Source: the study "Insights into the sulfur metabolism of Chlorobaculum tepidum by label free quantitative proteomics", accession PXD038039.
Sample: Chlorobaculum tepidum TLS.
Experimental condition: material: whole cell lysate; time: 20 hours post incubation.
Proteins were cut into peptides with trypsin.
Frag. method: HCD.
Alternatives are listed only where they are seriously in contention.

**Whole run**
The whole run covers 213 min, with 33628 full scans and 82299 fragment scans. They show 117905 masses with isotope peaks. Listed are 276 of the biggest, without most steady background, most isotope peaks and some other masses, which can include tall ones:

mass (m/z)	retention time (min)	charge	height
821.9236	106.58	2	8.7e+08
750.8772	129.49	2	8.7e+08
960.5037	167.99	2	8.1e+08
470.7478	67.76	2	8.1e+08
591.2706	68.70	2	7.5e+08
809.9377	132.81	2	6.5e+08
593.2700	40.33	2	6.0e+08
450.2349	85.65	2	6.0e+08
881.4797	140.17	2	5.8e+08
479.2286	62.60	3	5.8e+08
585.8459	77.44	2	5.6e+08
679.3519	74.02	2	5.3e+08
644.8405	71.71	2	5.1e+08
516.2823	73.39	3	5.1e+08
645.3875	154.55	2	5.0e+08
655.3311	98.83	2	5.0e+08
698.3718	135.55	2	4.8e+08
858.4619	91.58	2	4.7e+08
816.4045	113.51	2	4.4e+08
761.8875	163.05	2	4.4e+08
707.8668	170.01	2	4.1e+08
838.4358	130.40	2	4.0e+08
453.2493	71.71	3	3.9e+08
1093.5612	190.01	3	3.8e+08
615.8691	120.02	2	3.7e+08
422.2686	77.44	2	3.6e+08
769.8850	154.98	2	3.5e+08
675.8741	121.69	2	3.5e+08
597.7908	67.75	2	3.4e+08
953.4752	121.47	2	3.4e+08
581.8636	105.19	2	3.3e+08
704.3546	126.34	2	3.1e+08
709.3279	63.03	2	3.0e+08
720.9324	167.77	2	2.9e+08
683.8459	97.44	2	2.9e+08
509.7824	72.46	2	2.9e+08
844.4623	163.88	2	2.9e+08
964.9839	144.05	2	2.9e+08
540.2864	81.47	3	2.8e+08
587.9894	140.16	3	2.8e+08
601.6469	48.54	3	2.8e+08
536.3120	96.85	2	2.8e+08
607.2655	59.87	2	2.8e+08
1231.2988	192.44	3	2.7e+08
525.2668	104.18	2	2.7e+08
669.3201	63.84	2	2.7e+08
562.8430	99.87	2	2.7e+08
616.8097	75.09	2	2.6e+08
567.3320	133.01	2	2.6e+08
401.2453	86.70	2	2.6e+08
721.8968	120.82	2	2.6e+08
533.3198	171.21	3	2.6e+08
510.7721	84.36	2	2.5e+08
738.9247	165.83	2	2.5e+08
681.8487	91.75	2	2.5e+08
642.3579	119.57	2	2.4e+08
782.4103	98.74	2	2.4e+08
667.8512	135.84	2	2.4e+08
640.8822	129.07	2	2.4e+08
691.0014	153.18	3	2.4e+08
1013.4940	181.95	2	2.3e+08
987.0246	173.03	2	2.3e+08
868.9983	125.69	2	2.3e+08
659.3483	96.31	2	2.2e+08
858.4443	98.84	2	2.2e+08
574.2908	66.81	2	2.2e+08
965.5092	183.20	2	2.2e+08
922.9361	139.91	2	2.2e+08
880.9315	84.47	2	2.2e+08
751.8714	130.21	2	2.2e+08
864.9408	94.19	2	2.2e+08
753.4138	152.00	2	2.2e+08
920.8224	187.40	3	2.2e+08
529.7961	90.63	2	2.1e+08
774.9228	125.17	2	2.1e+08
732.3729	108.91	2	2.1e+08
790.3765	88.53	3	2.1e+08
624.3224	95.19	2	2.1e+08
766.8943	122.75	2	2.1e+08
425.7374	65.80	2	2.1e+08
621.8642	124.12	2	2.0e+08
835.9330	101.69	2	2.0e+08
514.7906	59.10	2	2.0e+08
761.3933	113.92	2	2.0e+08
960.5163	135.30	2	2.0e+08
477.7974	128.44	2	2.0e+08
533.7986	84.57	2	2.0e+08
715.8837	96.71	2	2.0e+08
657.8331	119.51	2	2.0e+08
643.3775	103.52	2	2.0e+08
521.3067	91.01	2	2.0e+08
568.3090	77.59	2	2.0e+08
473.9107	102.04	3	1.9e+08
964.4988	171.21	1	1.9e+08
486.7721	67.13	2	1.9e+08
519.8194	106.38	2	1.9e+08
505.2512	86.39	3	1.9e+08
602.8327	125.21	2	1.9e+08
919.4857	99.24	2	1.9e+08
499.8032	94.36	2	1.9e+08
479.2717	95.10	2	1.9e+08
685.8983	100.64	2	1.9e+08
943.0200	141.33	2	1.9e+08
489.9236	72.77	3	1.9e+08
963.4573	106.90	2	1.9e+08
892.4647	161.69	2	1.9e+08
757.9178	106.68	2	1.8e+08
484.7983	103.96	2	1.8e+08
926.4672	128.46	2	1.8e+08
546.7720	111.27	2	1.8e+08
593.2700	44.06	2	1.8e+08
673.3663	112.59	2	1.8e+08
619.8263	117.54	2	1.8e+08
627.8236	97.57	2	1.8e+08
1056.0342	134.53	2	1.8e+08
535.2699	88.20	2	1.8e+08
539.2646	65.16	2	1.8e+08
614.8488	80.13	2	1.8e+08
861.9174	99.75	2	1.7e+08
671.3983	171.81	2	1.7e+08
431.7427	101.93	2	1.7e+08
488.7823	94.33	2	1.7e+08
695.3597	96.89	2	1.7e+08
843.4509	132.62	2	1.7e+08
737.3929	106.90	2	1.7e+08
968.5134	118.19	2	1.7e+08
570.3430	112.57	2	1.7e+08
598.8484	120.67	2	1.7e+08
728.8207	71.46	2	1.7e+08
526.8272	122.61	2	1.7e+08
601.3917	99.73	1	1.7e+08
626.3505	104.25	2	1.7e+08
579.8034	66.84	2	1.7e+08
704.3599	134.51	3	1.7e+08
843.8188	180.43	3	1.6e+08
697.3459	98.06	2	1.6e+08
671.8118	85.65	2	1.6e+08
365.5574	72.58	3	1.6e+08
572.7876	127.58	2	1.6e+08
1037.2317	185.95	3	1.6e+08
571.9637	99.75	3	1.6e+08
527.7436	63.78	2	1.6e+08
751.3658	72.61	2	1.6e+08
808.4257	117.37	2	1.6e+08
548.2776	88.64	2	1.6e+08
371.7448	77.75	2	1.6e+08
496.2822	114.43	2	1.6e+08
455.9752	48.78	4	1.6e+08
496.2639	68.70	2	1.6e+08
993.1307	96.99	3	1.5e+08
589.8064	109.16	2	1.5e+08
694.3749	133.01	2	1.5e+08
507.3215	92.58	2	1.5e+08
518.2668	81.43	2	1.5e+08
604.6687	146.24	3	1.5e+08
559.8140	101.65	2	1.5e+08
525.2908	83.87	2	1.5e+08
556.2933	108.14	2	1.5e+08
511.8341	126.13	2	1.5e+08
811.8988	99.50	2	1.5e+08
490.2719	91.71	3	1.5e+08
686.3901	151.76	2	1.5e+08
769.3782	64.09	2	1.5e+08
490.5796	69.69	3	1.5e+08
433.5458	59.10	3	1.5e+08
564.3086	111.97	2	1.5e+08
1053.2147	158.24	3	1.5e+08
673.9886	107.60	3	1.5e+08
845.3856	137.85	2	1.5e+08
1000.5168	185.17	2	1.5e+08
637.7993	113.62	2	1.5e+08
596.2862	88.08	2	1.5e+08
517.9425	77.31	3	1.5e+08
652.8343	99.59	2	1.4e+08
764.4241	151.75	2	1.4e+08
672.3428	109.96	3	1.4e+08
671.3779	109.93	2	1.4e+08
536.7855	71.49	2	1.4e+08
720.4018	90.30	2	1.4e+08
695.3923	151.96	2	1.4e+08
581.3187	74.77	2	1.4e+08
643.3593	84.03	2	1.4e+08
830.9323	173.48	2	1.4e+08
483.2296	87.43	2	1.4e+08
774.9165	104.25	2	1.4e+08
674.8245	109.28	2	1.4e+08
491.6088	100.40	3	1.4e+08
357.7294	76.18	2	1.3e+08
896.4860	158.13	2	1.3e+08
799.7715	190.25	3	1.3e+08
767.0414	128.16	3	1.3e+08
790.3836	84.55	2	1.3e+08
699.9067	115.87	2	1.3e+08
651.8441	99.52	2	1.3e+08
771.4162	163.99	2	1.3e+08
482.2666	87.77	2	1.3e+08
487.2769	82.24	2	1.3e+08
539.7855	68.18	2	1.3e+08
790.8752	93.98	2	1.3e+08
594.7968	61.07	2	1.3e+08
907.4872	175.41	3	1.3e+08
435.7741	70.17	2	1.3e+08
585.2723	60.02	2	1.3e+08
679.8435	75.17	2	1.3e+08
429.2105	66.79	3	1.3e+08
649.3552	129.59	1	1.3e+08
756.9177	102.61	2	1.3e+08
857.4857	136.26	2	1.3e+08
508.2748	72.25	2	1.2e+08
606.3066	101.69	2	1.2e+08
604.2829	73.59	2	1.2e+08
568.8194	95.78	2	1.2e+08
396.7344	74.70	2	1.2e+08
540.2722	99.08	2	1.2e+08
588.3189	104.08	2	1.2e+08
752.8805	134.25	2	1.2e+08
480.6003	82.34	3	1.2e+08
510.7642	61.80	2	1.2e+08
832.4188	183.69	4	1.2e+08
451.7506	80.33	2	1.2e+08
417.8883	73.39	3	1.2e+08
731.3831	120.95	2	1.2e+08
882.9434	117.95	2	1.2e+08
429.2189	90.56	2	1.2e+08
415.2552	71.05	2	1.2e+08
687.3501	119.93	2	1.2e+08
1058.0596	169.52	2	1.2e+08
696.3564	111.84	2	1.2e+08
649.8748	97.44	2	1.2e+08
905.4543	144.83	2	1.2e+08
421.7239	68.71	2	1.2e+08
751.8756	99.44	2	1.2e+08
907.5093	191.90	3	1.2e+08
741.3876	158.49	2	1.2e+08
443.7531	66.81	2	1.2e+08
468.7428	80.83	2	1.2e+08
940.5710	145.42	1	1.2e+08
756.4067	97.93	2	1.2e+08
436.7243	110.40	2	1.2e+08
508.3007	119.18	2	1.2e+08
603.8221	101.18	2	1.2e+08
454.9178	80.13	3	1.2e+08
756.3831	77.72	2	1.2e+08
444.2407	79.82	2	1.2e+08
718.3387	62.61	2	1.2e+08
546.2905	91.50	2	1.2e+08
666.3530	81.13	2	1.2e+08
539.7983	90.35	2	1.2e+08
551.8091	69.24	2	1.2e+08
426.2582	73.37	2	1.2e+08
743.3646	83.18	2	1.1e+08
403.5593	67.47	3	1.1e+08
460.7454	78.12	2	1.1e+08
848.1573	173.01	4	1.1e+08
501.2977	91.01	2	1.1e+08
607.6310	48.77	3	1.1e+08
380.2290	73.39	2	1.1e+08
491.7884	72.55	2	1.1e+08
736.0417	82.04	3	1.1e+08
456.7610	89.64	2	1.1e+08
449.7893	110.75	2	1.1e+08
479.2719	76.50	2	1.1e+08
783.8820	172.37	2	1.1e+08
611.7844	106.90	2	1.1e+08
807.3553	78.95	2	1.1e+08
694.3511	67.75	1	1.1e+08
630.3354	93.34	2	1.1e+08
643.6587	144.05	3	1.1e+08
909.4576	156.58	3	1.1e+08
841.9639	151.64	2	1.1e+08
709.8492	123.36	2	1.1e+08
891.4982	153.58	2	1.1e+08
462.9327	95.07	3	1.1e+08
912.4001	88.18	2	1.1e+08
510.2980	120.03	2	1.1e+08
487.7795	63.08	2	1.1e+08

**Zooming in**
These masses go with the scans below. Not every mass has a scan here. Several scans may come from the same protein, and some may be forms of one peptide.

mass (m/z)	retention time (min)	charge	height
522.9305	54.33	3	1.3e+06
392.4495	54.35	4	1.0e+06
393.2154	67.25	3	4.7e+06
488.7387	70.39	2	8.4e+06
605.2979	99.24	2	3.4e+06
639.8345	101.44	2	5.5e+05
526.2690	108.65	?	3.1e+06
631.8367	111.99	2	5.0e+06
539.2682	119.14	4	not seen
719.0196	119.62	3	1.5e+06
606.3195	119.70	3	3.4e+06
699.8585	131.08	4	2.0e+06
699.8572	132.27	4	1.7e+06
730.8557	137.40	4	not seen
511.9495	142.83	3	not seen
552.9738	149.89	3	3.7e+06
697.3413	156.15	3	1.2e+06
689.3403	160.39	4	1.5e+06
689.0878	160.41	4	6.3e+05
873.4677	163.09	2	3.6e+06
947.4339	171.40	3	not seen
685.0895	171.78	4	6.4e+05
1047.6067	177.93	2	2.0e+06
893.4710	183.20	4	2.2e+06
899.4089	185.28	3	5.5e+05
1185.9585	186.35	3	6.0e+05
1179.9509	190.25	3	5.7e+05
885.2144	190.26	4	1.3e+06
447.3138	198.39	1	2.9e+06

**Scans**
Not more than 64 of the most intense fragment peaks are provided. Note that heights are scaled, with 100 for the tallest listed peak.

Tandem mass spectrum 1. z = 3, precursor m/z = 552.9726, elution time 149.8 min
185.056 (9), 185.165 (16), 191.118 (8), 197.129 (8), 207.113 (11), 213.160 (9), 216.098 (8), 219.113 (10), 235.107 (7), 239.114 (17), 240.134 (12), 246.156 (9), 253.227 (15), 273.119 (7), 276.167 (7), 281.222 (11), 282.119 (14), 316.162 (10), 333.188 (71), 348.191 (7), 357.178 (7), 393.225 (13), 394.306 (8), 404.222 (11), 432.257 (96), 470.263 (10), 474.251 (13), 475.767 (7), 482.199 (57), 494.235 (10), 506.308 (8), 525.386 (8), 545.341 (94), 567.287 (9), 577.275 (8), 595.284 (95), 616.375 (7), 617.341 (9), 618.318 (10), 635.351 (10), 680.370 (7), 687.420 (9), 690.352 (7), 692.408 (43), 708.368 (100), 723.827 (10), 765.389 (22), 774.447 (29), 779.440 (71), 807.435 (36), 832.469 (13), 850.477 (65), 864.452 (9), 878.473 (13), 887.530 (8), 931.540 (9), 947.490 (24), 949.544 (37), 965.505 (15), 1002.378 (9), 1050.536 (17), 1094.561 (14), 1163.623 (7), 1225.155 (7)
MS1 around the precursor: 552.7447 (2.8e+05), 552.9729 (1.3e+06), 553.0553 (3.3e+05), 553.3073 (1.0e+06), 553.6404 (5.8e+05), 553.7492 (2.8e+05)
Candidate peptides:
* THNEIIVASFLVGTR: high
Protein: 4-hydroxybutyrate coenzyme A transferase (cat2, Q8KGD9)
What each peak is: 708.368 b6, 432.257 y4, 595.284 b5, 545.341 y5, 333.188 y3, 779.440 y7, 850.477 y8, 482.199 b4, 692.408 y6, 949.544 y9, 807.435 b7, 947.490 b9-H2O, 239.114 b2, 965.505 b9, 1094.561 b10-H2O, 878.473 b8, 474.251 b9-H2O++, 832.469 y8-H2O, 207.113 internal SF-CO, 404.222 b7++, 470.263 internal NEII, 494.235 internal HNEI, 316.162 y3-NH3, 931.540 y9-H2O, 567.287 a5, 577.275 b5-H2O, 680.370 a6, 276.167 y2, 235.107 internal SF, 690.352 b6-H2O, 357.178 internal NEI, 348.191 internal SFL
Probably co-isolated: LVSGHLWVFSNELR/3 at m/z 552.97, with 213.160 b2, 618.318 y5, 765.389 y6, 864.452 y7, 1050.536 y8, 1163.623 y9

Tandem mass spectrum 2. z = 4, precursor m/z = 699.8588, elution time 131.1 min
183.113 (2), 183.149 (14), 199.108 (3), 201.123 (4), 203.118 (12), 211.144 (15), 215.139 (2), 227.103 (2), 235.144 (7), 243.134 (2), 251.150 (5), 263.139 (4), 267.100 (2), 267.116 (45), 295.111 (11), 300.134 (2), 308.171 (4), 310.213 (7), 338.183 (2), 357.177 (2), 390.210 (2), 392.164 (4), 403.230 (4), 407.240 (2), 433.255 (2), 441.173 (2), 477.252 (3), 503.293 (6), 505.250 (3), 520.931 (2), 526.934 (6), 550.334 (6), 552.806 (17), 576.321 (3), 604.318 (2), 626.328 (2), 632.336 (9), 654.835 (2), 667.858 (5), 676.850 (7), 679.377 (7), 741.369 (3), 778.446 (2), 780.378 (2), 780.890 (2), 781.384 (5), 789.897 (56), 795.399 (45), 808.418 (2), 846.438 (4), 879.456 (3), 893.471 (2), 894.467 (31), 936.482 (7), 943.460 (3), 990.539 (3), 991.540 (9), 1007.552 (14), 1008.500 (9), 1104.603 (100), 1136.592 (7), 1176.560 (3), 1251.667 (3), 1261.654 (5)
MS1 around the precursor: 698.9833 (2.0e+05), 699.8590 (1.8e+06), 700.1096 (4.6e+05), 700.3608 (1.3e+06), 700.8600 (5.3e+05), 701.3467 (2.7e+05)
Candidate peptides:
* IHSLVEVDDPLPETPRHELTDVER: high
Protein: 4-hydroxybutyrate coenzyme A transferase (cat2, Q8KGD9)
What each peak is: 789.897 y13++, 1008.500 b9, 679.377 b6, 676.850 y11++, 550.334 b5, 526.934 y13+++, 781.384 y13-NH3++, 251.150 b2, 403.230 y3, 846.438 y14++, 741.369 y12++, 626.328 y10++, 433.255 b4-H2O, 338.183 b3, 778.446 b7, 780.890 y13-H2O++, 893.471 b8

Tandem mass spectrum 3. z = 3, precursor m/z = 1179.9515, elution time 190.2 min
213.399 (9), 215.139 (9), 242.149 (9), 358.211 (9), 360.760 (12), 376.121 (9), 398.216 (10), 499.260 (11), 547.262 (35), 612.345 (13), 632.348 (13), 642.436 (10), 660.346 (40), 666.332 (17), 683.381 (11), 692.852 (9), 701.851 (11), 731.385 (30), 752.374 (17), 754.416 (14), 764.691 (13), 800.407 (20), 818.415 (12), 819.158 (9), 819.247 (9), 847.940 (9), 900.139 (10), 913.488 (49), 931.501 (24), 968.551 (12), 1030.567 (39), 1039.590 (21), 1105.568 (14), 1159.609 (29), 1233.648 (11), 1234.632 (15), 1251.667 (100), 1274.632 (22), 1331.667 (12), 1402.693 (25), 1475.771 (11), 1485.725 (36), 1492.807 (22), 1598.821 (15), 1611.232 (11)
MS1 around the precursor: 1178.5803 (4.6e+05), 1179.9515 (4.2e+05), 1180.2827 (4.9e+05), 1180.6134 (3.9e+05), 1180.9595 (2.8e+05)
Candidate peptides:
* (pyro)-QIGQHIASIVEDGATLQMGIGAIPDATLAALTNHK: high
Protein: 4-hydroxybutyrate coenzyme A transferase (cat2, Q8KGD9)
What each peak is: 1251.667 y12, 913.488 b9-H2O, 660.346 b6, 1030.567 b10, 1485.725 b15-H2O, 547.262 b5, 731.385 b7, 1159.609 b11, 1402.693 b14, 931.501 b9, 1492.807 y15, 1274.632 b12, 1039.590 y10, 800.407 b8-H2O, 666.332 b13++, 752.374 b15++, 1234.632 y12-NH3, 1598.821 b16-H2O, 754.416 y7, 632.348 a6, 612.345 y5, 818.415 b8, 968.551 y9, 1331.667 b13, 1233.648 y12-H2O, 1475.771 y15-NH3, 683.381 y6, 499.260 y4, 701.851 b14++, 398.216 y3, 692.852 b14-H2O++, 242.149 internal LQ, 215.139 internal TL

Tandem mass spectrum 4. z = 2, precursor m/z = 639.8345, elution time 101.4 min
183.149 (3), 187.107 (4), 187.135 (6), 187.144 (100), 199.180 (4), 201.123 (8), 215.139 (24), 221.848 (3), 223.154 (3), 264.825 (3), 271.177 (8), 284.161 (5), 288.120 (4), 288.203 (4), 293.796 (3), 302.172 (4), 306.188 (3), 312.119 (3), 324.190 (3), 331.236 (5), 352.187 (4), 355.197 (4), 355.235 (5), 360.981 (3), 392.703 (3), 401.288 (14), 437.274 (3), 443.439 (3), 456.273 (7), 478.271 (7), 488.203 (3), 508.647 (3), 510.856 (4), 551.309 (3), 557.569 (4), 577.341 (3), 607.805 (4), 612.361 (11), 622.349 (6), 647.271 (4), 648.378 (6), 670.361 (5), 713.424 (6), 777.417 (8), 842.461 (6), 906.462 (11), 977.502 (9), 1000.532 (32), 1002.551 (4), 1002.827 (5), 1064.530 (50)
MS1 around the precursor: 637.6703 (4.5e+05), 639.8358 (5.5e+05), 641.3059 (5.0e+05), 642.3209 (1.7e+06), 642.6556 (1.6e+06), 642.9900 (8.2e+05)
Candidate peptides:
* TISAEEAVM(ox)AIK: high
Protein: 4-hydroxybutyrate coenzyme A transferase (cat2, Q8KGD9)
What each peak is: 187.144 a2, 1064.530 y10, 1000.532 y10-CH4SO, 215.139 b2, 906.462 y8, 977.502 y9, 201.123 internal IS, 777.417 y7, 478.271 y4, 648.378 y6, 842.461 y8-CH4SO, 713.424 y7-CH4SO, 331.236 y3, 284.161 b3-H2O, 288.120 internal SAE, 302.172 b3, 355.197 b4-H2O, 577.341 y5

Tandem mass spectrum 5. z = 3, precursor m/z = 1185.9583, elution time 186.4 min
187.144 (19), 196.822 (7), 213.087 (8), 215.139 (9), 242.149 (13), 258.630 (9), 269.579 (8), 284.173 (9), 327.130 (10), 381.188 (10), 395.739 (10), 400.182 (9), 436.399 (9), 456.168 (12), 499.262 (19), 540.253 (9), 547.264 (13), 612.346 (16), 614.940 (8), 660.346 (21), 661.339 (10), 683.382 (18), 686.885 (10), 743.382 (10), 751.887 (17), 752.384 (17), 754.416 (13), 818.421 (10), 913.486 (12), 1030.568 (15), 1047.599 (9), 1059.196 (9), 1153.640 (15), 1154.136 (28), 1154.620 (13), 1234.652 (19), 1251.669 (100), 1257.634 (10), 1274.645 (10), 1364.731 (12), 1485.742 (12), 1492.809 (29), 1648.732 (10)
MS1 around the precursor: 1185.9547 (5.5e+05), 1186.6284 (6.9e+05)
Candidate peptides:
* QIGQHIASIVEDGATLQMGIGAIPDATLAALTNHK with an M+1 precursor: fairly high
Protein: 4-hydroxybutyrate coenzyme A transferase (cat2, Q8KGD9)
What each peak is: 1251.669 y12, 1492.809 y15, 660.346 b6-NH3, 187.144 internal TL-CO, 1234.652 y12-NH3, 499.262 y4, 683.382 y6, 752.384 b15-H2O++ isotope, 751.887 b15-H2O++, 612.346 y5, 1030.568 b10-NH3, 1154.620 y11, 242.149 b2, 547.264 b5-NH3, 754.416 y7, 1274.645 b12-NH3, 818.421 b8-NH3, 381.188 y3-NH3, 215.139 internal TL, 1047.599 b10, 284.173 y2, 213.087 internal PD

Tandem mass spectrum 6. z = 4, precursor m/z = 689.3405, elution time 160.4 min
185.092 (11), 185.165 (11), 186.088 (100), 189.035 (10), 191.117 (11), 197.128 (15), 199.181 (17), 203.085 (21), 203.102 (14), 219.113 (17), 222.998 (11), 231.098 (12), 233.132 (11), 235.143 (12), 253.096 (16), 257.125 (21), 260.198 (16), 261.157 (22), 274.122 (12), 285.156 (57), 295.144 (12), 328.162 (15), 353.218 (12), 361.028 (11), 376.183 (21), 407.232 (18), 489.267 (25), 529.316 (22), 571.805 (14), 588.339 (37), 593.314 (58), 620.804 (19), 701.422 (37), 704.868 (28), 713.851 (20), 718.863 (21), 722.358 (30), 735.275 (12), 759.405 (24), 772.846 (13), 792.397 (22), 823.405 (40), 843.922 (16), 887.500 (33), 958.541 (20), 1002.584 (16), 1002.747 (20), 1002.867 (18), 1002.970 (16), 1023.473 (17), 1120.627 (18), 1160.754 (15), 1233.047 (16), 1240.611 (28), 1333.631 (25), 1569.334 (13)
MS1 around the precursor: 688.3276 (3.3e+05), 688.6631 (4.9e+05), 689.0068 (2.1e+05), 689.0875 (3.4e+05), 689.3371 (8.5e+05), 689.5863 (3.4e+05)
Candidate peptides:
* ANVIAFDKEDHPVFFAETEWM(ox)LK with an M+1 precursor: fairly high
Protein: Peptide chain release factor 3 (prfC, Q8KE72)
What each peak is: 186.088 b2, 593.314 y4, 285.156 b3, 823.405 y6, 722.358 y5, 1240.611 b11, 759.405 y6-CH4SO, 792.397 b14++, 529.316 y4-CH4SO, 718.863 b13++, 620.804 b11++, 407.232 y3, 1023.473 y8, 260.198 y2, 1002.970 y16-H2O++

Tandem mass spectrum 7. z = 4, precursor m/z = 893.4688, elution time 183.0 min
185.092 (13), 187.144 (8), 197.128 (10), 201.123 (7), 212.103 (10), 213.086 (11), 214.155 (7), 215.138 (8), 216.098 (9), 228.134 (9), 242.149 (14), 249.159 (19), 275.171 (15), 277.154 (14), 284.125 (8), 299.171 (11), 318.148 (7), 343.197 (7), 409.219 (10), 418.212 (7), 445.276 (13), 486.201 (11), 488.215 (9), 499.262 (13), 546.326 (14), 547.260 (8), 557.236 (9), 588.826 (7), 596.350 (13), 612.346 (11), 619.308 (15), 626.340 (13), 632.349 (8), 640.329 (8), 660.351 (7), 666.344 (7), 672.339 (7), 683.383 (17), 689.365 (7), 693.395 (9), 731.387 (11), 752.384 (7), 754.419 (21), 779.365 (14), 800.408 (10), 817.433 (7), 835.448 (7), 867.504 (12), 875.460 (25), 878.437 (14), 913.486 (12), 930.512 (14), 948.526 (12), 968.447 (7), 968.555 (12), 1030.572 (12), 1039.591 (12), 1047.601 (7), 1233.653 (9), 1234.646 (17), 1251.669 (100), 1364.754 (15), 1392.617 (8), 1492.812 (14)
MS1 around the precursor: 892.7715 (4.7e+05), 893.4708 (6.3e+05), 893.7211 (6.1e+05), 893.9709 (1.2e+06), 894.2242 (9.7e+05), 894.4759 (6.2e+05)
Against scan 3, the neutral mass is about 33.01 Da heavier. Recurring here: that scan's y4, y5, y6, y7, y9, y10, y12 and y15.
Candidate peptides:
* QIGQHIASIVEDGATLQM(ox)GIGAIPDATLAALTNHK: high
Protein: 4-hydroxybutyrate coenzyme A transferase (cat2, Q8KGD9)
What each peak is: 1251.669 y12, 754.419 y7, 1234.646 y12-NH3, 683.383 y6, 1364.754 y13, 1492.812 y15, 930.512 b9-H2O, 242.149 b2, 185.092 internal PD-CO, 626.340 y12++, 499.262 y4, 867.504 y8, 1030.572 b10-NH3, 948.526 b9, 1039.591 y10, 968.555 y9, 731.387 b7-NH3, 213.086 internal PD, 612.346 y5, 299.171 b3, 197.128 internal TL-H2O, 409.219 b4-H2O, 228.134 internal GIG, 1233.653 y12-H2O, 216.098 internal TN, 547.260 b5-NH3, 187.144 internal TL-CO, 284.125 internal PDA, 215.138 internal TL, 343.197 internal TLQ, 660.351 b6-NH3, 835.448 b8, 201.123 internal SI, 1047.601 b10, 588.826 b11++, 318.148 internal M(ox)GI, 214.155 a2, 817.433 b16++

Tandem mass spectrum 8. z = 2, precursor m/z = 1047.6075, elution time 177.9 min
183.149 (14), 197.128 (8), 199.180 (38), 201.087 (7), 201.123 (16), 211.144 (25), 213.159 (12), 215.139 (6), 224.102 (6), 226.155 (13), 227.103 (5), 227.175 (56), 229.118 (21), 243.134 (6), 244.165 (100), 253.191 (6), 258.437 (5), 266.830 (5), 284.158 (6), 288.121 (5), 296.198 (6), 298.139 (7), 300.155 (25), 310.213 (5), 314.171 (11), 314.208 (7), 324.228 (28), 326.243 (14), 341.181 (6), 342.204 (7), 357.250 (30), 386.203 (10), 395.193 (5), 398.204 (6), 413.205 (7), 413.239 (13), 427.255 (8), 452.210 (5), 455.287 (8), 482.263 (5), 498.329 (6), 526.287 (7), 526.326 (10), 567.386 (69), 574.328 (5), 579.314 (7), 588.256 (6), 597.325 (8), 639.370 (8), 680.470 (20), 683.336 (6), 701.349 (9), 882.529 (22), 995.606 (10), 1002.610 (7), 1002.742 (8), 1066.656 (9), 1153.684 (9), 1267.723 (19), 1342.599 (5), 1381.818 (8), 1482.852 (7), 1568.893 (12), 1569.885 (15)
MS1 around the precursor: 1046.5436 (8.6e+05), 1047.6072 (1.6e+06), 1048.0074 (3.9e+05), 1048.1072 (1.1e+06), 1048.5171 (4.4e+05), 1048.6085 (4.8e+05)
Candidate peptides:
* LLVEASTLNSAISDLPILPK: high
Protein: Fido domain-containing protein (CT2139, Q8KAL7)
What each peak is: 244.165 y2, 567.386 y5, 227.175 b2, 199.180 a2, 357.250 y3, 324.228 internal LPI, 300.155 internal VEA, 211.144 internal LP, 882.529 y8, 229.118 internal VE, 680.470 y6, 1267.723 y12, 201.123 internal IS, 1569.885 y15 isotope, 183.149 internal LP-CO, 326.243 b3, 226.155 y2-H2O, 413.239 internal LVEA, 213.159 internal LV, 1568.893 y15, 995.606 y9, 386.203 internal LNSA, 526.326 b5, 1153.684 y11, 1066.656 y10, 197.128 internal TL-H2O, 455.287 b4, 201.087 internal EA, 413.205 internal SDLP, 342.204 internal LVE, 215.139 internal TL, 498.329 a5, 288.121 internal EAS

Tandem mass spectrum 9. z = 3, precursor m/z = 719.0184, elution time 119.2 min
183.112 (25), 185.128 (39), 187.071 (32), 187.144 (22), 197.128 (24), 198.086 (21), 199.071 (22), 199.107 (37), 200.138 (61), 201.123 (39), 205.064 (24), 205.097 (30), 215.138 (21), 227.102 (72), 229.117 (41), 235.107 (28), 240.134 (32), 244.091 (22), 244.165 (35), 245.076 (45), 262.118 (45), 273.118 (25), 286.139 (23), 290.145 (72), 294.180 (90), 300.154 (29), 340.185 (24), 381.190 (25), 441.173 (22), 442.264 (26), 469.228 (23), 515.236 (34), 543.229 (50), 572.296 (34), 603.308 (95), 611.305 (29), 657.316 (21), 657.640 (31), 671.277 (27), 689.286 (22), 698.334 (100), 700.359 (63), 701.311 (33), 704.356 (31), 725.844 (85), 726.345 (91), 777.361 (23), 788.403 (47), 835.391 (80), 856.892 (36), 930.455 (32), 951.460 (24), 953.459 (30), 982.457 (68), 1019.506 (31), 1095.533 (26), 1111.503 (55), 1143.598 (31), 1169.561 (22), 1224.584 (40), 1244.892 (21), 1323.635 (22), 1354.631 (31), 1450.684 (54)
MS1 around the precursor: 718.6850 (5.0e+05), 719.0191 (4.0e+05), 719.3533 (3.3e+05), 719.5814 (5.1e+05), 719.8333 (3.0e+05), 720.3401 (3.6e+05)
Candidate peptides:
* IAKEDFPEIEFHSTSEFK with an M+1 precursor: high
Protein: Peptide chain release factor 3 (prfC, Q8KE72)
What each peak is: 698.334 y6, 726.345 y12++ isotope, 294.180 y2, 725.844 y12++, 835.391 y7, 982.457 y8, 1111.503 y9, 1450.684 y12, 1224.584 y10, 185.128 b2, 856.892 y14++, 930.455 b8, 704.356 b6, 611.305 y5, 442.264 b4, 340.185 internal PEI, 469.228 internal PEIE

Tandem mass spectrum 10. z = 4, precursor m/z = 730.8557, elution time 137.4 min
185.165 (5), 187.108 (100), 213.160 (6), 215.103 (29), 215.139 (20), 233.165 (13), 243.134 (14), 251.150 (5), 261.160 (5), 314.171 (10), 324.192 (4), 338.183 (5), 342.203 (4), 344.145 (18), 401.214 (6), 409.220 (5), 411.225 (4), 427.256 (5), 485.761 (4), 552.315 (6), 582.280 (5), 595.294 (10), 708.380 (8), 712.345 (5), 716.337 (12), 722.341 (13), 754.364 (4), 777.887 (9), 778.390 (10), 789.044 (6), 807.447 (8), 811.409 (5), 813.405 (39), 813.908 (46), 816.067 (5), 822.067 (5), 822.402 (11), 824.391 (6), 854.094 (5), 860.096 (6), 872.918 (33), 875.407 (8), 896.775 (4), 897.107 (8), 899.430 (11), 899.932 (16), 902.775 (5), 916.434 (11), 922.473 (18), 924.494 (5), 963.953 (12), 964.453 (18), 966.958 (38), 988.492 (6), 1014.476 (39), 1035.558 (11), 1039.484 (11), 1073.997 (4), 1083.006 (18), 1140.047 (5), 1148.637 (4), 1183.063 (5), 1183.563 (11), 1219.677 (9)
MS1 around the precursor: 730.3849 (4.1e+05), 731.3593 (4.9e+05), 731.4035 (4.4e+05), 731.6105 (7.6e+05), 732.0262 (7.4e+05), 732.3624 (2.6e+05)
Candidate peptides:
* DVEIVSLHTEGDAPYVRPEFQESFR: high
Protein: 4-hydroxybutyrate coenzyme A transferase (cat2, Q8KGD9)
What each peak is: 187.108 a2, 1014.476 y17++, 215.103 b2, 215.139 internal EI-CO, 1083.006 y18++, 344.145 b3, 964.453 y16++ isotope, 899.932 y15++ isotope, 243.134 internal EI, 722.341 y18+++, 963.953 y16++, 822.402 y21+++ isotope, 1039.484 y8, 899.430 y15++, 1183.563 b21-NH3++, 778.390 y12++ isotope, 777.887 y12++, 789.044 y20+++, 213.160 internal IV, 1183.063 y20++, 251.150 internal LH, 822.067 y21+++, 902.775 y23+++, 185.165 internal IV-CO, 338.183 internal SLH, 409.220 y3, 1073.997 y18-H2O++, 342.203 internal VEI, 324.192 internal VEI-H2O

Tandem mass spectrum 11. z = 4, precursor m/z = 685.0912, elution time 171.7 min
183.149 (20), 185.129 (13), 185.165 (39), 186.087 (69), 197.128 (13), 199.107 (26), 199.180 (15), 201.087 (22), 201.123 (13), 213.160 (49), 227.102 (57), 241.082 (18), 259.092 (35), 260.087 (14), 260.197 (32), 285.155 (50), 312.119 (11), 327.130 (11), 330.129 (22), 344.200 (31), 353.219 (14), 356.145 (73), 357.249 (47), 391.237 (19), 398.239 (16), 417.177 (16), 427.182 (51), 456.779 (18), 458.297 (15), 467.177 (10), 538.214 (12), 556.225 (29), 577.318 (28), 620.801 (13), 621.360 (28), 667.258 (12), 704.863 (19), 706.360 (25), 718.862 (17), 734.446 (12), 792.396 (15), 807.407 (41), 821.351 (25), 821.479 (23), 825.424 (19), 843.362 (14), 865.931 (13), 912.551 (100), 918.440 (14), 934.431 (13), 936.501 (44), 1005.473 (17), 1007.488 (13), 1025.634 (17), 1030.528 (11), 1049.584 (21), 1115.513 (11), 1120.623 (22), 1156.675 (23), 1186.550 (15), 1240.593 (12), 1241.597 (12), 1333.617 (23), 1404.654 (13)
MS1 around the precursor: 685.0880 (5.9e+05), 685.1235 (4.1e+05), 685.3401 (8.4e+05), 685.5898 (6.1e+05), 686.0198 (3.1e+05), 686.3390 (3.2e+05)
Candidate peptides:
* ANVIAFDKEDHPVFFAETEWMLK: high
Protein: Peptide chain release factor 3 (prfC, Q8KE72)
What each peak is: 186.087 b2, 285.155 b3, 807.407 y6, 260.197 y2, 344.200 internal PVF, 577.318 y4, 706.360 y5, 391.237 y3, 718.862 b13++, 417.177 internal TEW, 398.239 b4, 792.396 b14++, 918.440 y7-H2O, 1007.488 y8, 865.931 b15++, 620.801 b11++, 1241.597 b11 isotope, 1240.593 b11
Probably co-isolated: SDGM(ox)PIGFIAIDSIYTPIK/3 at m/z 685.36, with 260.087 b3, 357.249 y3, 458.297 y4, 621.360 y5, 734.446 y6, 821.351 b8, 821.479 y7, 934.431 b9, 936.501 y8, 1005.473 b10, 1049.584 y9, 1120.623 y10

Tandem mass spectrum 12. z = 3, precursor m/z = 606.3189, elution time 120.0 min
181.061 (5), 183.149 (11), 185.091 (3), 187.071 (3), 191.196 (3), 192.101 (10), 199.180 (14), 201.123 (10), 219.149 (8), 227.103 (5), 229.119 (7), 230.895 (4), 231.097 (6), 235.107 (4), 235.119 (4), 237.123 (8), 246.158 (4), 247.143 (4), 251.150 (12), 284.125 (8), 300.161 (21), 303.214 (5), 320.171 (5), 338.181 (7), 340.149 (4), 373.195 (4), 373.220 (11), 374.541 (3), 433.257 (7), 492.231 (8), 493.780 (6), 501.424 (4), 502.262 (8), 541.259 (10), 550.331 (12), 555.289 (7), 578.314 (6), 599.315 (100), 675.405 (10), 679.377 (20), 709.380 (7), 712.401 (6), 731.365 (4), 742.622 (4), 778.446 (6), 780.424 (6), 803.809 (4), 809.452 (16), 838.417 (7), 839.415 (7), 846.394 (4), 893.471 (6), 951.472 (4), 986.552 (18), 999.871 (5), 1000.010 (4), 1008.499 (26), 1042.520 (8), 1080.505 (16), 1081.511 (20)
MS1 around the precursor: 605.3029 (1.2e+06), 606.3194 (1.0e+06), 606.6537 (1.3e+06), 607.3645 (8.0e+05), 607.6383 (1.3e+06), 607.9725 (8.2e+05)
Against scan 2, the neutral mass is about 979.47 Da lighter. The peaks in common include scan 2's b2, b3, b5, b6, b7, b8 and b9. Moved by the same mass, divided by the ion's charge: scan 2's y13++ to 300.161 (y5++ here).
Candidate peptides:
* IHSLVEVDDPLPETPR: high
Protein: 4-hydroxybutyrate coenzyme A transferase (cat2, Q8KGD9)
What each peak is: 599.315 y5, 1008.499 b9, 300.161 y5++, 679.377 b6, 809.452 y7, 251.150 b2, 550.331 b5, 373.220 y3, 201.123 internal SL, 502.262 y4, 229.119 internal VE, 338.181 b3, 433.257 b4-H2O, 893.471 b8, 712.401 y6, 778.446 b7, 231.097 internal ET, 320.171 b3-H2O, 227.103 internal PE

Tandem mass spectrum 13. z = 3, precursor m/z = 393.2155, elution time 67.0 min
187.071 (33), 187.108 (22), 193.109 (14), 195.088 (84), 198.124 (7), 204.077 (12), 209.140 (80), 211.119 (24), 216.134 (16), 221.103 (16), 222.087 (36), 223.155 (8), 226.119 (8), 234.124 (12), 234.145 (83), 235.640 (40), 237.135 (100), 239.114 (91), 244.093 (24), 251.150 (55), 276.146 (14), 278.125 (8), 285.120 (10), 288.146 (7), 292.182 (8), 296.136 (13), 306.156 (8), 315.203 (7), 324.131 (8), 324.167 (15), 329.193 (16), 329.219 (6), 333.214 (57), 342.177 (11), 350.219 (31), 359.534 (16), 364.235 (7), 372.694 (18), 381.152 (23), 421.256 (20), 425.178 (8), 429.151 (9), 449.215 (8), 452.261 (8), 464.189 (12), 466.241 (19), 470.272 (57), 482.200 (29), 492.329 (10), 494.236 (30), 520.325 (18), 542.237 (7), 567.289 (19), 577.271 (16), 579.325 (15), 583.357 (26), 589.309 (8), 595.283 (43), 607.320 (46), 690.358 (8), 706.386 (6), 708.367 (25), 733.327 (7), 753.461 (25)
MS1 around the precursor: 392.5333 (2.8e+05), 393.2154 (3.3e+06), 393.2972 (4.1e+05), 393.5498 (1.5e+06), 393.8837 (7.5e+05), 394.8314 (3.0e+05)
Candidate peptides:
* THGEGLLHVSK: high
Protein: 4-hydroxybutyrate coenzyme A transferase (cat2, Q8KGD9)
What each peak is: 237.135 internal HV, 239.114 b2, 195.088 internal HG, 234.145 y2, 209.140 internal HV-CO, 470.272 y4, 333.214 y3, 251.150 internal LH, 595.283 b6, 235.640 y4++, 187.071 internal GE, 350.219 internal LHV, 482.200 b5, 583.357 y5, 708.367 b7, 753.461 y7, 244.093 internal GEG, 211.119 a2, 381.152 internal HGEG, 187.108 internal VS, 421.256 internal GLLH, 567.289 a6, 216.134 y2-H2O, 221.103 b2-H2O, 359.534 y10+++, 577.271 b6-H2O, 324.167 internal HVS, 296.136 b3, 464.189 b5-H2O, 452.261 y4-H2O, 690.358 b7-H2O, 324.131 internal HGE, 278.125 b3-H2O, 425.178 b4, 306.156 internal HVS-H2O, 292.182 y5++, 223.155 internal LH-CO, 364.235 internal LLH, 315.203 y3-H2O

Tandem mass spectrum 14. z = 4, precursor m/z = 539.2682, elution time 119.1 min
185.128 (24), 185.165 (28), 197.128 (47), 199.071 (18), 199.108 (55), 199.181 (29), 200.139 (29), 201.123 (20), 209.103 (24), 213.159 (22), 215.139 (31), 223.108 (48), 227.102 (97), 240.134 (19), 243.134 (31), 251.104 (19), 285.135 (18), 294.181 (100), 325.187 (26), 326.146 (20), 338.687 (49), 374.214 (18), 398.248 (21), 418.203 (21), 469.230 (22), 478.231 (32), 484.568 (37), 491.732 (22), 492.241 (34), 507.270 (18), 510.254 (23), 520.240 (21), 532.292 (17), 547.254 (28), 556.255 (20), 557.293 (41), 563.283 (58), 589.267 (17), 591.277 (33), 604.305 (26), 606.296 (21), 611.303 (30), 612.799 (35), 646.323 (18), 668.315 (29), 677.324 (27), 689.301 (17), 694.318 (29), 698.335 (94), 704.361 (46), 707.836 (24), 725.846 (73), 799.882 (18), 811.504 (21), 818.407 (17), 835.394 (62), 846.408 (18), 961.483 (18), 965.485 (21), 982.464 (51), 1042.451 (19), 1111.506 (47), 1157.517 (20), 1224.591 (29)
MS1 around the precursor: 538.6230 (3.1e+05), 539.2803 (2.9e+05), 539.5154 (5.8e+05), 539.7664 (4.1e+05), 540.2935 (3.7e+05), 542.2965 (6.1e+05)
Candidate peptides:
* IAKEDFPEIEFHSTSEFK: fairly high
Protein: Peptide chain release factor 3 (prfC, Q8KE72)
What each peak is: 294.181 y2, 227.102 internal PE, 698.335 y6, 725.846 y12++, 835.394 y7, 199.108 internal PE-CO, 982.464 y8, 1111.506 y9, 704.361 b6, 557.293 b5, 612.799 y10++, 492.241 y4-H2O, 215.139 internal EI-CO, 243.134 internal EI, 611.303 y5, 668.315 y11-H2O++, 200.139 internal AK, 1224.591 y10, 547.254 y9-H2O++, 677.324 y11++, 185.128 b2, 510.254 y4, 491.732 y8++, 469.230 internal PEIE, 418.203 y7++, 520.240 internal KEDF, 326.146 internal HST, 556.255 y9++, 285.135 internal FH

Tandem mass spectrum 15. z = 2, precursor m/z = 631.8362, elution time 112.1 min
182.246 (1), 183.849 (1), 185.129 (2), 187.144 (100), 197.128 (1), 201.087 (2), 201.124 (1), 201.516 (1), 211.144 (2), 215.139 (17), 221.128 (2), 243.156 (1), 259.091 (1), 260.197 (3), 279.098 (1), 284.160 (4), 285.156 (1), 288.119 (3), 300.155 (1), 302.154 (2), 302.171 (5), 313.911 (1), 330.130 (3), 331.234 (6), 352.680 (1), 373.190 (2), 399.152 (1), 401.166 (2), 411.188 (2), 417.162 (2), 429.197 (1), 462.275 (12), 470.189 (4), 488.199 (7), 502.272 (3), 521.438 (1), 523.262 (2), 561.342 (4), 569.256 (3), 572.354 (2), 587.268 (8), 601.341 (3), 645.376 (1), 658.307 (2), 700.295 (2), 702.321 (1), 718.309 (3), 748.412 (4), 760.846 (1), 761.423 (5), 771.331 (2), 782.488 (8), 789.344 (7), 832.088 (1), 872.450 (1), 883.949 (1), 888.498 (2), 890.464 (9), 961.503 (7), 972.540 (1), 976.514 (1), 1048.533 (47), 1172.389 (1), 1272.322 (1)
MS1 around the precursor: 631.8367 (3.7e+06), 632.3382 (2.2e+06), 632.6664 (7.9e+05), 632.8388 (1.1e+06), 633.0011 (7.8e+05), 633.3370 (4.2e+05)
Relative to scan 4, the neutral mass is about 16.00 Da lighter. Shared peaks include scan 4's b2, b3 and y3. Shifted by that mass: scan 4's y4 to 462.275, y5 to 561.342, y7 to 761.423, y8 to 890.464, y9 to 961.503.
Candidate peptides:
* TISAEEAVMAIK: high
Protein: 4-hydroxybutyrate coenzyme A transferase (cat2, Q8KGD9)
What each peak is: 187.144 a2, 1048.533 y10, 215.139 b2, 462.275 y4, 890.464 y8, 961.503 y9, 331.234 y3, 761.423 y7, 302.171 b3, 561.342 y5, 284.160 b3-H2O, 260.197 y2, 330.130 internal AEE, 288.119 internal SAE, 417.162 internal SAEE, 185.129 internal AI, 401.166 internal AEEA, 201.087 internal AE, 373.190 internal AVMA, 302.154 internal AVM, 429.197 internal EEAV, 259.091 internal EE, 872.450 y8-H2O, 201.124 internal IS, 197.128 b2-H2O, 300.155 internal EAV

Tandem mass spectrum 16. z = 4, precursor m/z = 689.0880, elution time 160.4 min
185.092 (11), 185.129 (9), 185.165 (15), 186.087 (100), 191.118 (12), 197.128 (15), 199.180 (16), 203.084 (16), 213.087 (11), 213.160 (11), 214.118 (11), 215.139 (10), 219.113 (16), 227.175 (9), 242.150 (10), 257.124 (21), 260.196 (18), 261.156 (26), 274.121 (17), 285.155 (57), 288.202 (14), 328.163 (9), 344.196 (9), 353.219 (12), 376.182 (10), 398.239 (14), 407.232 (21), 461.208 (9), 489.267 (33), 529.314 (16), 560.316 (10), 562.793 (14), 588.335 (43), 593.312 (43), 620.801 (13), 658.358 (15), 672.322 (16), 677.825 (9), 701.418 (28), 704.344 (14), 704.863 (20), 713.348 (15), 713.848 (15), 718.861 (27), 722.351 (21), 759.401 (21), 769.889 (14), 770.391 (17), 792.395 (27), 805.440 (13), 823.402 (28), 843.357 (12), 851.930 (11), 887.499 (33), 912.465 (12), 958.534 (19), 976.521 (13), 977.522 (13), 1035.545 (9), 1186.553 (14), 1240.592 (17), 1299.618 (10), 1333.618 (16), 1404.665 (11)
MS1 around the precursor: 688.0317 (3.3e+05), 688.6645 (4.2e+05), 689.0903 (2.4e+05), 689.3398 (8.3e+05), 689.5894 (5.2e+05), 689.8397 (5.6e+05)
Relative to scan 11, this peptide measures about 15.99 Da heavier. Recurring here: that scan's b2, b3, b4, b11, b11++, b13++, b14++ and y2. Moved by the same mass: that scan's y3 to 407.232, y4 to 593.312, y5 to 722.351, y6 to 823.402.
Candidate peptides:
* ANVIAFDKEDHPVFFAETEWM(ox)LK: high
Protein: Peptide chain release factor 3 (prfC, Q8KE72)
What each peak is: 186.087 b2, 285.155 b3, 593.312 y4, 823.402 y6, 718.861 b13++, 792.395 b14++, 407.232 y3, 722.351 y5, 759.401 y6-CH4SO, 260.196 y2, 1240.592 b11, 529.314 y4-CH4SO, 658.358 y5-CH4SO, 704.344 y5-H2O, 398.239 b4, 620.801 b11++, 344.196 internal PVF

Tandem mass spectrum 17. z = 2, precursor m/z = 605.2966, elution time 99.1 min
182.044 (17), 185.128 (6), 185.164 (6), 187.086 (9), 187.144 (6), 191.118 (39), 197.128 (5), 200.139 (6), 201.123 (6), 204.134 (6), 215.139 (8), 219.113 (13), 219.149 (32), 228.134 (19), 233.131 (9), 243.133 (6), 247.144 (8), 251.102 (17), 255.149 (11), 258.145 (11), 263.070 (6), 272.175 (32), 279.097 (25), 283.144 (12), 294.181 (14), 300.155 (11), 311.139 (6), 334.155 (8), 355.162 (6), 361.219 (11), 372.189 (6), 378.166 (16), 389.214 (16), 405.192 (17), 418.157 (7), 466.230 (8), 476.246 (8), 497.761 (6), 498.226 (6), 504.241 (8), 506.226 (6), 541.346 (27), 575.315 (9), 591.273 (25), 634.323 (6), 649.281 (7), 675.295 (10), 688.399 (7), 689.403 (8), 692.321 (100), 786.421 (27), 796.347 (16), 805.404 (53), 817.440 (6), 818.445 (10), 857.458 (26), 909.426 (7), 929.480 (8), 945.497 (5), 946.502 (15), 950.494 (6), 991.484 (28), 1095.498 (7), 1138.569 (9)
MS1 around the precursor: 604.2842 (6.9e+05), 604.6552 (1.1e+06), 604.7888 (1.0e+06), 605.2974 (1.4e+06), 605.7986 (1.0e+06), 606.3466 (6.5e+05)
Candidate peptides:
* AFWITSDNQK: high
Protein: Peptide chain release factor 3 (prfC, Q8KE72)
What each peak is: 692.321 y6, 805.404 y7, 191.118 a2, 991.484 y8, 591.273 y5, 405.192 b3, 389.214 y3, 219.113 b2, 258.145 y2-NH3, 675.295 y6-NH3, 504.241 y4, 418.157 internal TSDN, 372.189 y3-NH3
Probably co-isolated: FVQSVLSGHAGGANALAGR/3 at m/z 604.66, with 247.144 b2, 786.421 y9, 818.445 b8, 857.458 y10, 1138.569 y13

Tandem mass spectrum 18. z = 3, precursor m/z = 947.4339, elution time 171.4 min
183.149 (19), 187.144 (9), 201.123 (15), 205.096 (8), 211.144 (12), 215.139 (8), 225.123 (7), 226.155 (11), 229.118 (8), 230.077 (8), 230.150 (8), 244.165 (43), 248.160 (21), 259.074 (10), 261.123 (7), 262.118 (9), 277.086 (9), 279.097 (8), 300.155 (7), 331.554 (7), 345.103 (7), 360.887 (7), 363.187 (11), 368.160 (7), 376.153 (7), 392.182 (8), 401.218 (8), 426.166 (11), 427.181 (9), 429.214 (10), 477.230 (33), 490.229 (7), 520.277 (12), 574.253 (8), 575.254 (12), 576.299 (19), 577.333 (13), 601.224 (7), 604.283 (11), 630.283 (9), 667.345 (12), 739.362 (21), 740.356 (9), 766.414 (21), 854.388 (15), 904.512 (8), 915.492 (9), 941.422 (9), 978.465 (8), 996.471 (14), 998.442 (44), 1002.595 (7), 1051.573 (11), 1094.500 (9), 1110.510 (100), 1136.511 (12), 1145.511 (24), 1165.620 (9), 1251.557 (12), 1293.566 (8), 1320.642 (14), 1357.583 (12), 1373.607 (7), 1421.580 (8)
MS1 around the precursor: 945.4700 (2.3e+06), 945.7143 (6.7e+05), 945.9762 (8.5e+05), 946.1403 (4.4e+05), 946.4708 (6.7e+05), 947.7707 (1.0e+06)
Candidate peptides:
* KLYDFVDDNPLVEM(ox)FGSDYVNDTK: high
Protein: 4-hydroxybutyrate coenzyme A transferase (cat2, Q8KGD9)
What each peak is: 1110.510 b9, 998.442 y9, 477.230 y4, 1145.511 y10, 248.160 y2, 739.362 y6, 766.414 b6, 576.299 y5, 183.149 internal PL-CO, 201.123 internal VE-CO, 854.388 y7, 996.471 b8, 1320.642 b11, 667.345 b5, 211.144 internal PL, 520.277 b4, 1357.583 y12-CH4SO, 604.283 b10++, 363.187 y3, 426.166 internal YDF, 259.074 internal EM(ox)-H2O, 277.086 internal EM(ox), 941.422 y8, 978.465 b8-H2O, 1421.580 y12, 205.096 internal FG, 229.118 internal VE, 230.077 internal DN, 230.150 y2-H2O, 392.182 internal LYD, 279.097 internal YD, 345.103 internal DDN, 376.153 internal VEM(ox), 490.229 b8-NH3++

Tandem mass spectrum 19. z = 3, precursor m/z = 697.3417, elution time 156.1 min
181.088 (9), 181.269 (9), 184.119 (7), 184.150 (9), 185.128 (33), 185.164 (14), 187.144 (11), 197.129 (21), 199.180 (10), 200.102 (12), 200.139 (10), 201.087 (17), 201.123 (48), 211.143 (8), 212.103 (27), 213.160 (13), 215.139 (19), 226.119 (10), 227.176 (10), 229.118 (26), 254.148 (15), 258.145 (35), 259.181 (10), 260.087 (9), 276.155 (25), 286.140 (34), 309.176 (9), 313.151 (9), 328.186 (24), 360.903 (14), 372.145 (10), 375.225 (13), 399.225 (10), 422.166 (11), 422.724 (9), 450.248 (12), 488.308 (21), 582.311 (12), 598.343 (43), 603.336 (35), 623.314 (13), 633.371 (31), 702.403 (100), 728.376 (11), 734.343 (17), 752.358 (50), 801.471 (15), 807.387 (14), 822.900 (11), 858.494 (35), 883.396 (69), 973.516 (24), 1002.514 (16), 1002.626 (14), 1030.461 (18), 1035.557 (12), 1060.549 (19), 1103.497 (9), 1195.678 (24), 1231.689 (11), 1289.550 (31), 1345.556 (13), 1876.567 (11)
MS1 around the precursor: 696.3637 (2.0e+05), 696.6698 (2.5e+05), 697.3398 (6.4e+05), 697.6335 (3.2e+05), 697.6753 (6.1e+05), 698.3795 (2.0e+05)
Candidate peptides:
* DLGIHSEMFSDGVVDLVEK: high
Protein: 4-hydroxybutyrate coenzyme A transferase (cat2, Q8KGD9)
What each peak is: 702.403 y6, 883.396 b8, 752.358 b7, 201.123 a2, 258.145 a3, 603.336 y5, 858.494 y8, 286.140 b3, 1289.550 b12, 229.118 b2, 276.155 y2, 328.186 internal VDL, 973.516 y9, 488.308 y4, 1060.549 y10, 1030.461 b9, 801.471 y7, 185.164 internal LV-CO, 623.314 b6, 375.225 y3, 213.160 internal LV, 399.225 b4, 260.087 internal SDG

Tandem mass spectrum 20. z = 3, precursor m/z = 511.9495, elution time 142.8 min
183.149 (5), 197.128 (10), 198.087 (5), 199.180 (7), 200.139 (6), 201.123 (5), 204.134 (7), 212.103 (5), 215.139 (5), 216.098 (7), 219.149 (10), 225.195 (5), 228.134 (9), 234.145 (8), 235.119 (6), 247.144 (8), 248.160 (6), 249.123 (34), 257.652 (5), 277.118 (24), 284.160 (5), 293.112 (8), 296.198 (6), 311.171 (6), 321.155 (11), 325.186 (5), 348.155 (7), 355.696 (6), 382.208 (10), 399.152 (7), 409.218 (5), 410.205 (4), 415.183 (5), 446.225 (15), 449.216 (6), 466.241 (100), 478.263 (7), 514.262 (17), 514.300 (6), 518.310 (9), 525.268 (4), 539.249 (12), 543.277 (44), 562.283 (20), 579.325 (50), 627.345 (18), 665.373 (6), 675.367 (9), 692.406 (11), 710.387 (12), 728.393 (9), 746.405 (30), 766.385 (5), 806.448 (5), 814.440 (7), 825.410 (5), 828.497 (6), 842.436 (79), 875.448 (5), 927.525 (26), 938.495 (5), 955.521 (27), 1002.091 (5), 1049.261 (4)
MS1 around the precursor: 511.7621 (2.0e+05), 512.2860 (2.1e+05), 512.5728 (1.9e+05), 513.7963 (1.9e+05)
Candidate peptides:
* DRLEITNLIGAYR: high
Protein: Fido domain-containing protein (CT2139, Q8KAL7)
What each peak is: 466.241 y4, 842.436 b7, 579.325 y5, 249.123 b4-NH3++, 955.521 b8, 927.525 a8, 627.345 b5, 514.262 b4, 710.387 b6-H2O, 692.406 y6, 321.155 y2-NH3, 197.128 internal IT-H2O, 728.393 b6, 228.134 internal NL, 814.440 a7, 478.263 b8++, 216.098 internal TN, 200.139 internal NL-CO, 449.216 y4-NH3, 355.696 b6-H2O++, 215.139 internal IT, 409.218 y3, 806.448 y7, 938.495 b8-NH3, 198.087 internal TN-H2O, 825.410 b7-NH3

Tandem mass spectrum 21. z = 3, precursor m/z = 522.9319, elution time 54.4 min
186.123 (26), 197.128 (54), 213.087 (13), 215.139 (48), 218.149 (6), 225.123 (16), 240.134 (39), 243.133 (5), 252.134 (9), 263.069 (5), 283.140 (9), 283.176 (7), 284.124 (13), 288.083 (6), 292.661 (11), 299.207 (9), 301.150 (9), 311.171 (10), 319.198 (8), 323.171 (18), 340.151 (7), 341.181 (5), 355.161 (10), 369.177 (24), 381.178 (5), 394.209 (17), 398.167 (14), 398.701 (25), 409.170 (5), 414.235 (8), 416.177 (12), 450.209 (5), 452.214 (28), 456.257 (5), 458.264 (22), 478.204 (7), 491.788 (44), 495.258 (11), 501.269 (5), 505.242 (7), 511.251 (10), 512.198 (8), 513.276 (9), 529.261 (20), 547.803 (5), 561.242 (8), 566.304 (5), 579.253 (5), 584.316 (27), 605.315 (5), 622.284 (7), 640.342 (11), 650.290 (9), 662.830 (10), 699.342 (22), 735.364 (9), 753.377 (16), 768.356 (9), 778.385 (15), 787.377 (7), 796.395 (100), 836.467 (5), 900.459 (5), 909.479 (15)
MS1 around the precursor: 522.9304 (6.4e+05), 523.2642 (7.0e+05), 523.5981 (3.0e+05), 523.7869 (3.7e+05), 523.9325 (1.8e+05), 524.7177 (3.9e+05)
Candidate peptides:
* ELDDGKIPDAGHTAK: high
Protein: Fido domain-containing protein (CT2139, Q8KAL7)
What each peak is: 796.395 y8, 215.139 a2, 584.316 y6, 186.123 internal GK, 398.701 y8++, 699.342 y7, 225.123 b2-H2O, 753.377 b7-H2O, 778.385 y8-H2O, 909.479 y9, 213.087 internal PD, 284.124 internal PDA, 416.177 internal DDGK, 292.661 y6++, 662.830 y13++, 299.207 internal GKI, 301.150 internal DGK, 513.276 y5, 414.235 internal DGKI, 512.198 b5-H2O, 319.198 y3, 478.204 internal PDAGH, 340.151 b3-H2O, 218.149 y2, 288.083 internal DDG, 243.133 b2, 566.304 y6-H2O, 605.315 y12++, 456.257 y4, 547.803 y11++, 579.253 internal PDAGHT

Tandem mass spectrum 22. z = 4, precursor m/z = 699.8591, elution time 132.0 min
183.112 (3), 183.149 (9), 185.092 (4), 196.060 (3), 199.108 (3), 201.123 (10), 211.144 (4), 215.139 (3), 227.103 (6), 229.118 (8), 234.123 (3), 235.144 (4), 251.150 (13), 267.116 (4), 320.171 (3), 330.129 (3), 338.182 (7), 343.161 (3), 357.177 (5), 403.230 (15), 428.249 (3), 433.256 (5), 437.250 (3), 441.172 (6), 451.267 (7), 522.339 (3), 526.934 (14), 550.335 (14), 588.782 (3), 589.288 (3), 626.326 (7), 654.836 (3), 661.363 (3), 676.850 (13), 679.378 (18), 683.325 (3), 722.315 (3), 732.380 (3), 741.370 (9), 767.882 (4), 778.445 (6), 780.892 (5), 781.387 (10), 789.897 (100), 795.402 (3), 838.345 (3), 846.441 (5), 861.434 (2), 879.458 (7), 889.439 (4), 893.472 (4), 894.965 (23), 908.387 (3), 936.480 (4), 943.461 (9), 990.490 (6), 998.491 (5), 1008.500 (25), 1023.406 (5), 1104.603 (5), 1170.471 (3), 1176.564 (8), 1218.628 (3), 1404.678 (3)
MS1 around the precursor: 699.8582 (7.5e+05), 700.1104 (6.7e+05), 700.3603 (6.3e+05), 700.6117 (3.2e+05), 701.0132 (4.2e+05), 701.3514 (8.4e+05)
Same precursor as scan 2. Shared peaks include that scan's b9, y3, y10++, y11++, y12++, y13++, y13+++ and y14++.
Candidate peptides:
* IHSLVEVDDPLPETPRHELTDVER: high
Protein: 4-hydroxybutyrate coenzyme A transferase (cat2, Q8KGD9)
What each peak is: 789.897 y13++, 1008.500 b9, 894.965 y15++, 679.378 b6, 403.230 y3, 526.934 y13+++, 550.335 b5, 676.850 y11++, 251.150 b2, 201.123 internal SL, 781.387 y13-NH3++, 741.370 y12++, 183.149 internal PL-CO, 229.118 internal VE, 338.182 b3, 451.267 b4, 626.326 y10++, 227.103 internal PE, 990.490 b9-H2O, 778.445 b7, 780.892 y13-H2O++, 433.256 b4-H2O, 846.441 y14++, 998.491 y8, 211.144 internal PL, 893.472 b8, 437.250 internal HSLV, 320.171 b3-H2O, 199.108 internal TP, 661.363 b6-H2O, 330.129 internal VDD, 1218.628 b11, 183.112 internal SL-H2O, 215.139 internal LT, 522.339 a5, 861.434 y7

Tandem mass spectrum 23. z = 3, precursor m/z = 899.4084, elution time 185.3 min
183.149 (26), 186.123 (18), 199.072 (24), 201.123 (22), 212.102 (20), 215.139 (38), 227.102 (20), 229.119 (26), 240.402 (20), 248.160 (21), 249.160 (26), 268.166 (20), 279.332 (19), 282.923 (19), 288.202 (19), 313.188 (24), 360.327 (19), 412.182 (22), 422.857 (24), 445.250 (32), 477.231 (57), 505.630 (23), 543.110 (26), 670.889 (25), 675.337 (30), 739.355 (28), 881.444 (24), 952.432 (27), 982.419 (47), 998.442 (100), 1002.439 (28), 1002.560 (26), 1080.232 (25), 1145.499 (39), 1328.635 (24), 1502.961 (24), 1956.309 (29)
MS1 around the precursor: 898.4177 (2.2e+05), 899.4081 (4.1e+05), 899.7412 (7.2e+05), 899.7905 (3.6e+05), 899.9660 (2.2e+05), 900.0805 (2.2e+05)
Compared with scan 18, the neutral mass is about 144.08 Da lighter. Shared peaks include that scan's y2, y4, y6, y9 and y10.
Candidate peptides:
* LYDFVDDNPLVEMFGSDYVNDTK: fairly high
Protein: 4-hydroxybutyrate coenzyme A transferase (cat2, Q8KGD9)
What each peak is: 998.442 y9, 477.231 y4, 982.419 b8, 1145.499 y10, 739.355 y6, 249.160 a2, 248.160 y2

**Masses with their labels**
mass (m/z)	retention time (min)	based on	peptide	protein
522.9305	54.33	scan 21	ELDDGKIPDAGHTAK	Fido domain-containing protein (Q8KAL7)
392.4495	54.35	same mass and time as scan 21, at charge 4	ELDDGKIPDAGHTAK	Fido domain-containing protein (Q8KAL7)
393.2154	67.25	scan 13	THGEGLLHVSK	cat2
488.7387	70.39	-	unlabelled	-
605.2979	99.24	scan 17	AFWITSDNQK	prfC
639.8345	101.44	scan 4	TISAEEAVM(ox)AIK	cat2
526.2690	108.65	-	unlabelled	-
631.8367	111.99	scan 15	TISAEEAVMAIK	cat2
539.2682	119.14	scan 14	IAKEDFPEIEFHSTSEFK	prfC
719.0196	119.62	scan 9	IAKEDFPEIEFHSTSEFK with an M+1 precursor	prfC
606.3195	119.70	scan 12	IHSLVEVDDPLPETPR	cat2
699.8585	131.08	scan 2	IHSLVEVDDPLPETPRHELTDVER	cat2
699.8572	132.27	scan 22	IHSLVEVDDPLPETPRHELTDVER	cat2
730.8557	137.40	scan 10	DVEIVSLHTEGDAPYVRPEFQESFR	cat2
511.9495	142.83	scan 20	DRLEITNLIGAYR	Fido domain-containing protein (Q8KAL7)
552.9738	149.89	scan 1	THNEIIVASFLVGTR	cat2
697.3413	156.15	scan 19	DLGIHSEMFSDGVVDLVEK	cat2
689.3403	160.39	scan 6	ANVIAFDKEDHPVFFAETEWM(ox)LK with an M+1 precursor	prfC
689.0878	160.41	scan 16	ANVIAFDKEDHPVFFAETEWM(ox)LK	prfC
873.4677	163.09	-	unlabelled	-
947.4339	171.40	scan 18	KLYDFVDDNPLVEM(ox)FGSDYVNDTK	cat2
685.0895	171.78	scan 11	ANVIAFDKEDHPVFFAETEWMLK	prfC
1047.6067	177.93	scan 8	LLVEASTLNSAISDLPILPK	Fido domain-containing protein (Q8KAL7)
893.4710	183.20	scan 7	QIGQHIASIVEDGATLQM(ox)GIGAIPDATLAALTNHK	cat2
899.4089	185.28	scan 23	LYDFVDDNPLVEMFGSDYVNDTK	cat2
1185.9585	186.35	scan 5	QIGQHIASIVEDGATLQMGIGAIPDATLAALTNHK with an M+1 precursor	cat2
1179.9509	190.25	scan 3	(pyro)-QIGQHIASIVEDGATLQMGIGAIPDATLAALTNHK	cat2
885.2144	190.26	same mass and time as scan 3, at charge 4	(pyro)-QIGQHIASIVEDGATLQMGIGAIPDATLAALTNHK	cat2
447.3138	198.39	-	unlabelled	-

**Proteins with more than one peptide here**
- Scans 1, 2, 3, 4, 5, 7, 10, 12, 13, 15, 18, 19, 22 and 23: 10 peptides of 4-hydroxybutyrate coenzyme A transferase (cat2, Q8KGD9). These scans cover residues 5-16, 46-70, 156-244 and 254-292 of its 431 residues.
- Scans 6, 9, 11, 14, 16 and 17: 3 peptides of Peptide chain release factor 3 (prfC, Q8KE72). These scans cover residues 467-476 and 486-526 of its 531 residues.
- Scans 8, 20 and 21: 3 peptides of Fido domain-containing protein (CT2139, Q8KAL7). These scans cover residues 26-45 and 77-104 of its 378 residues.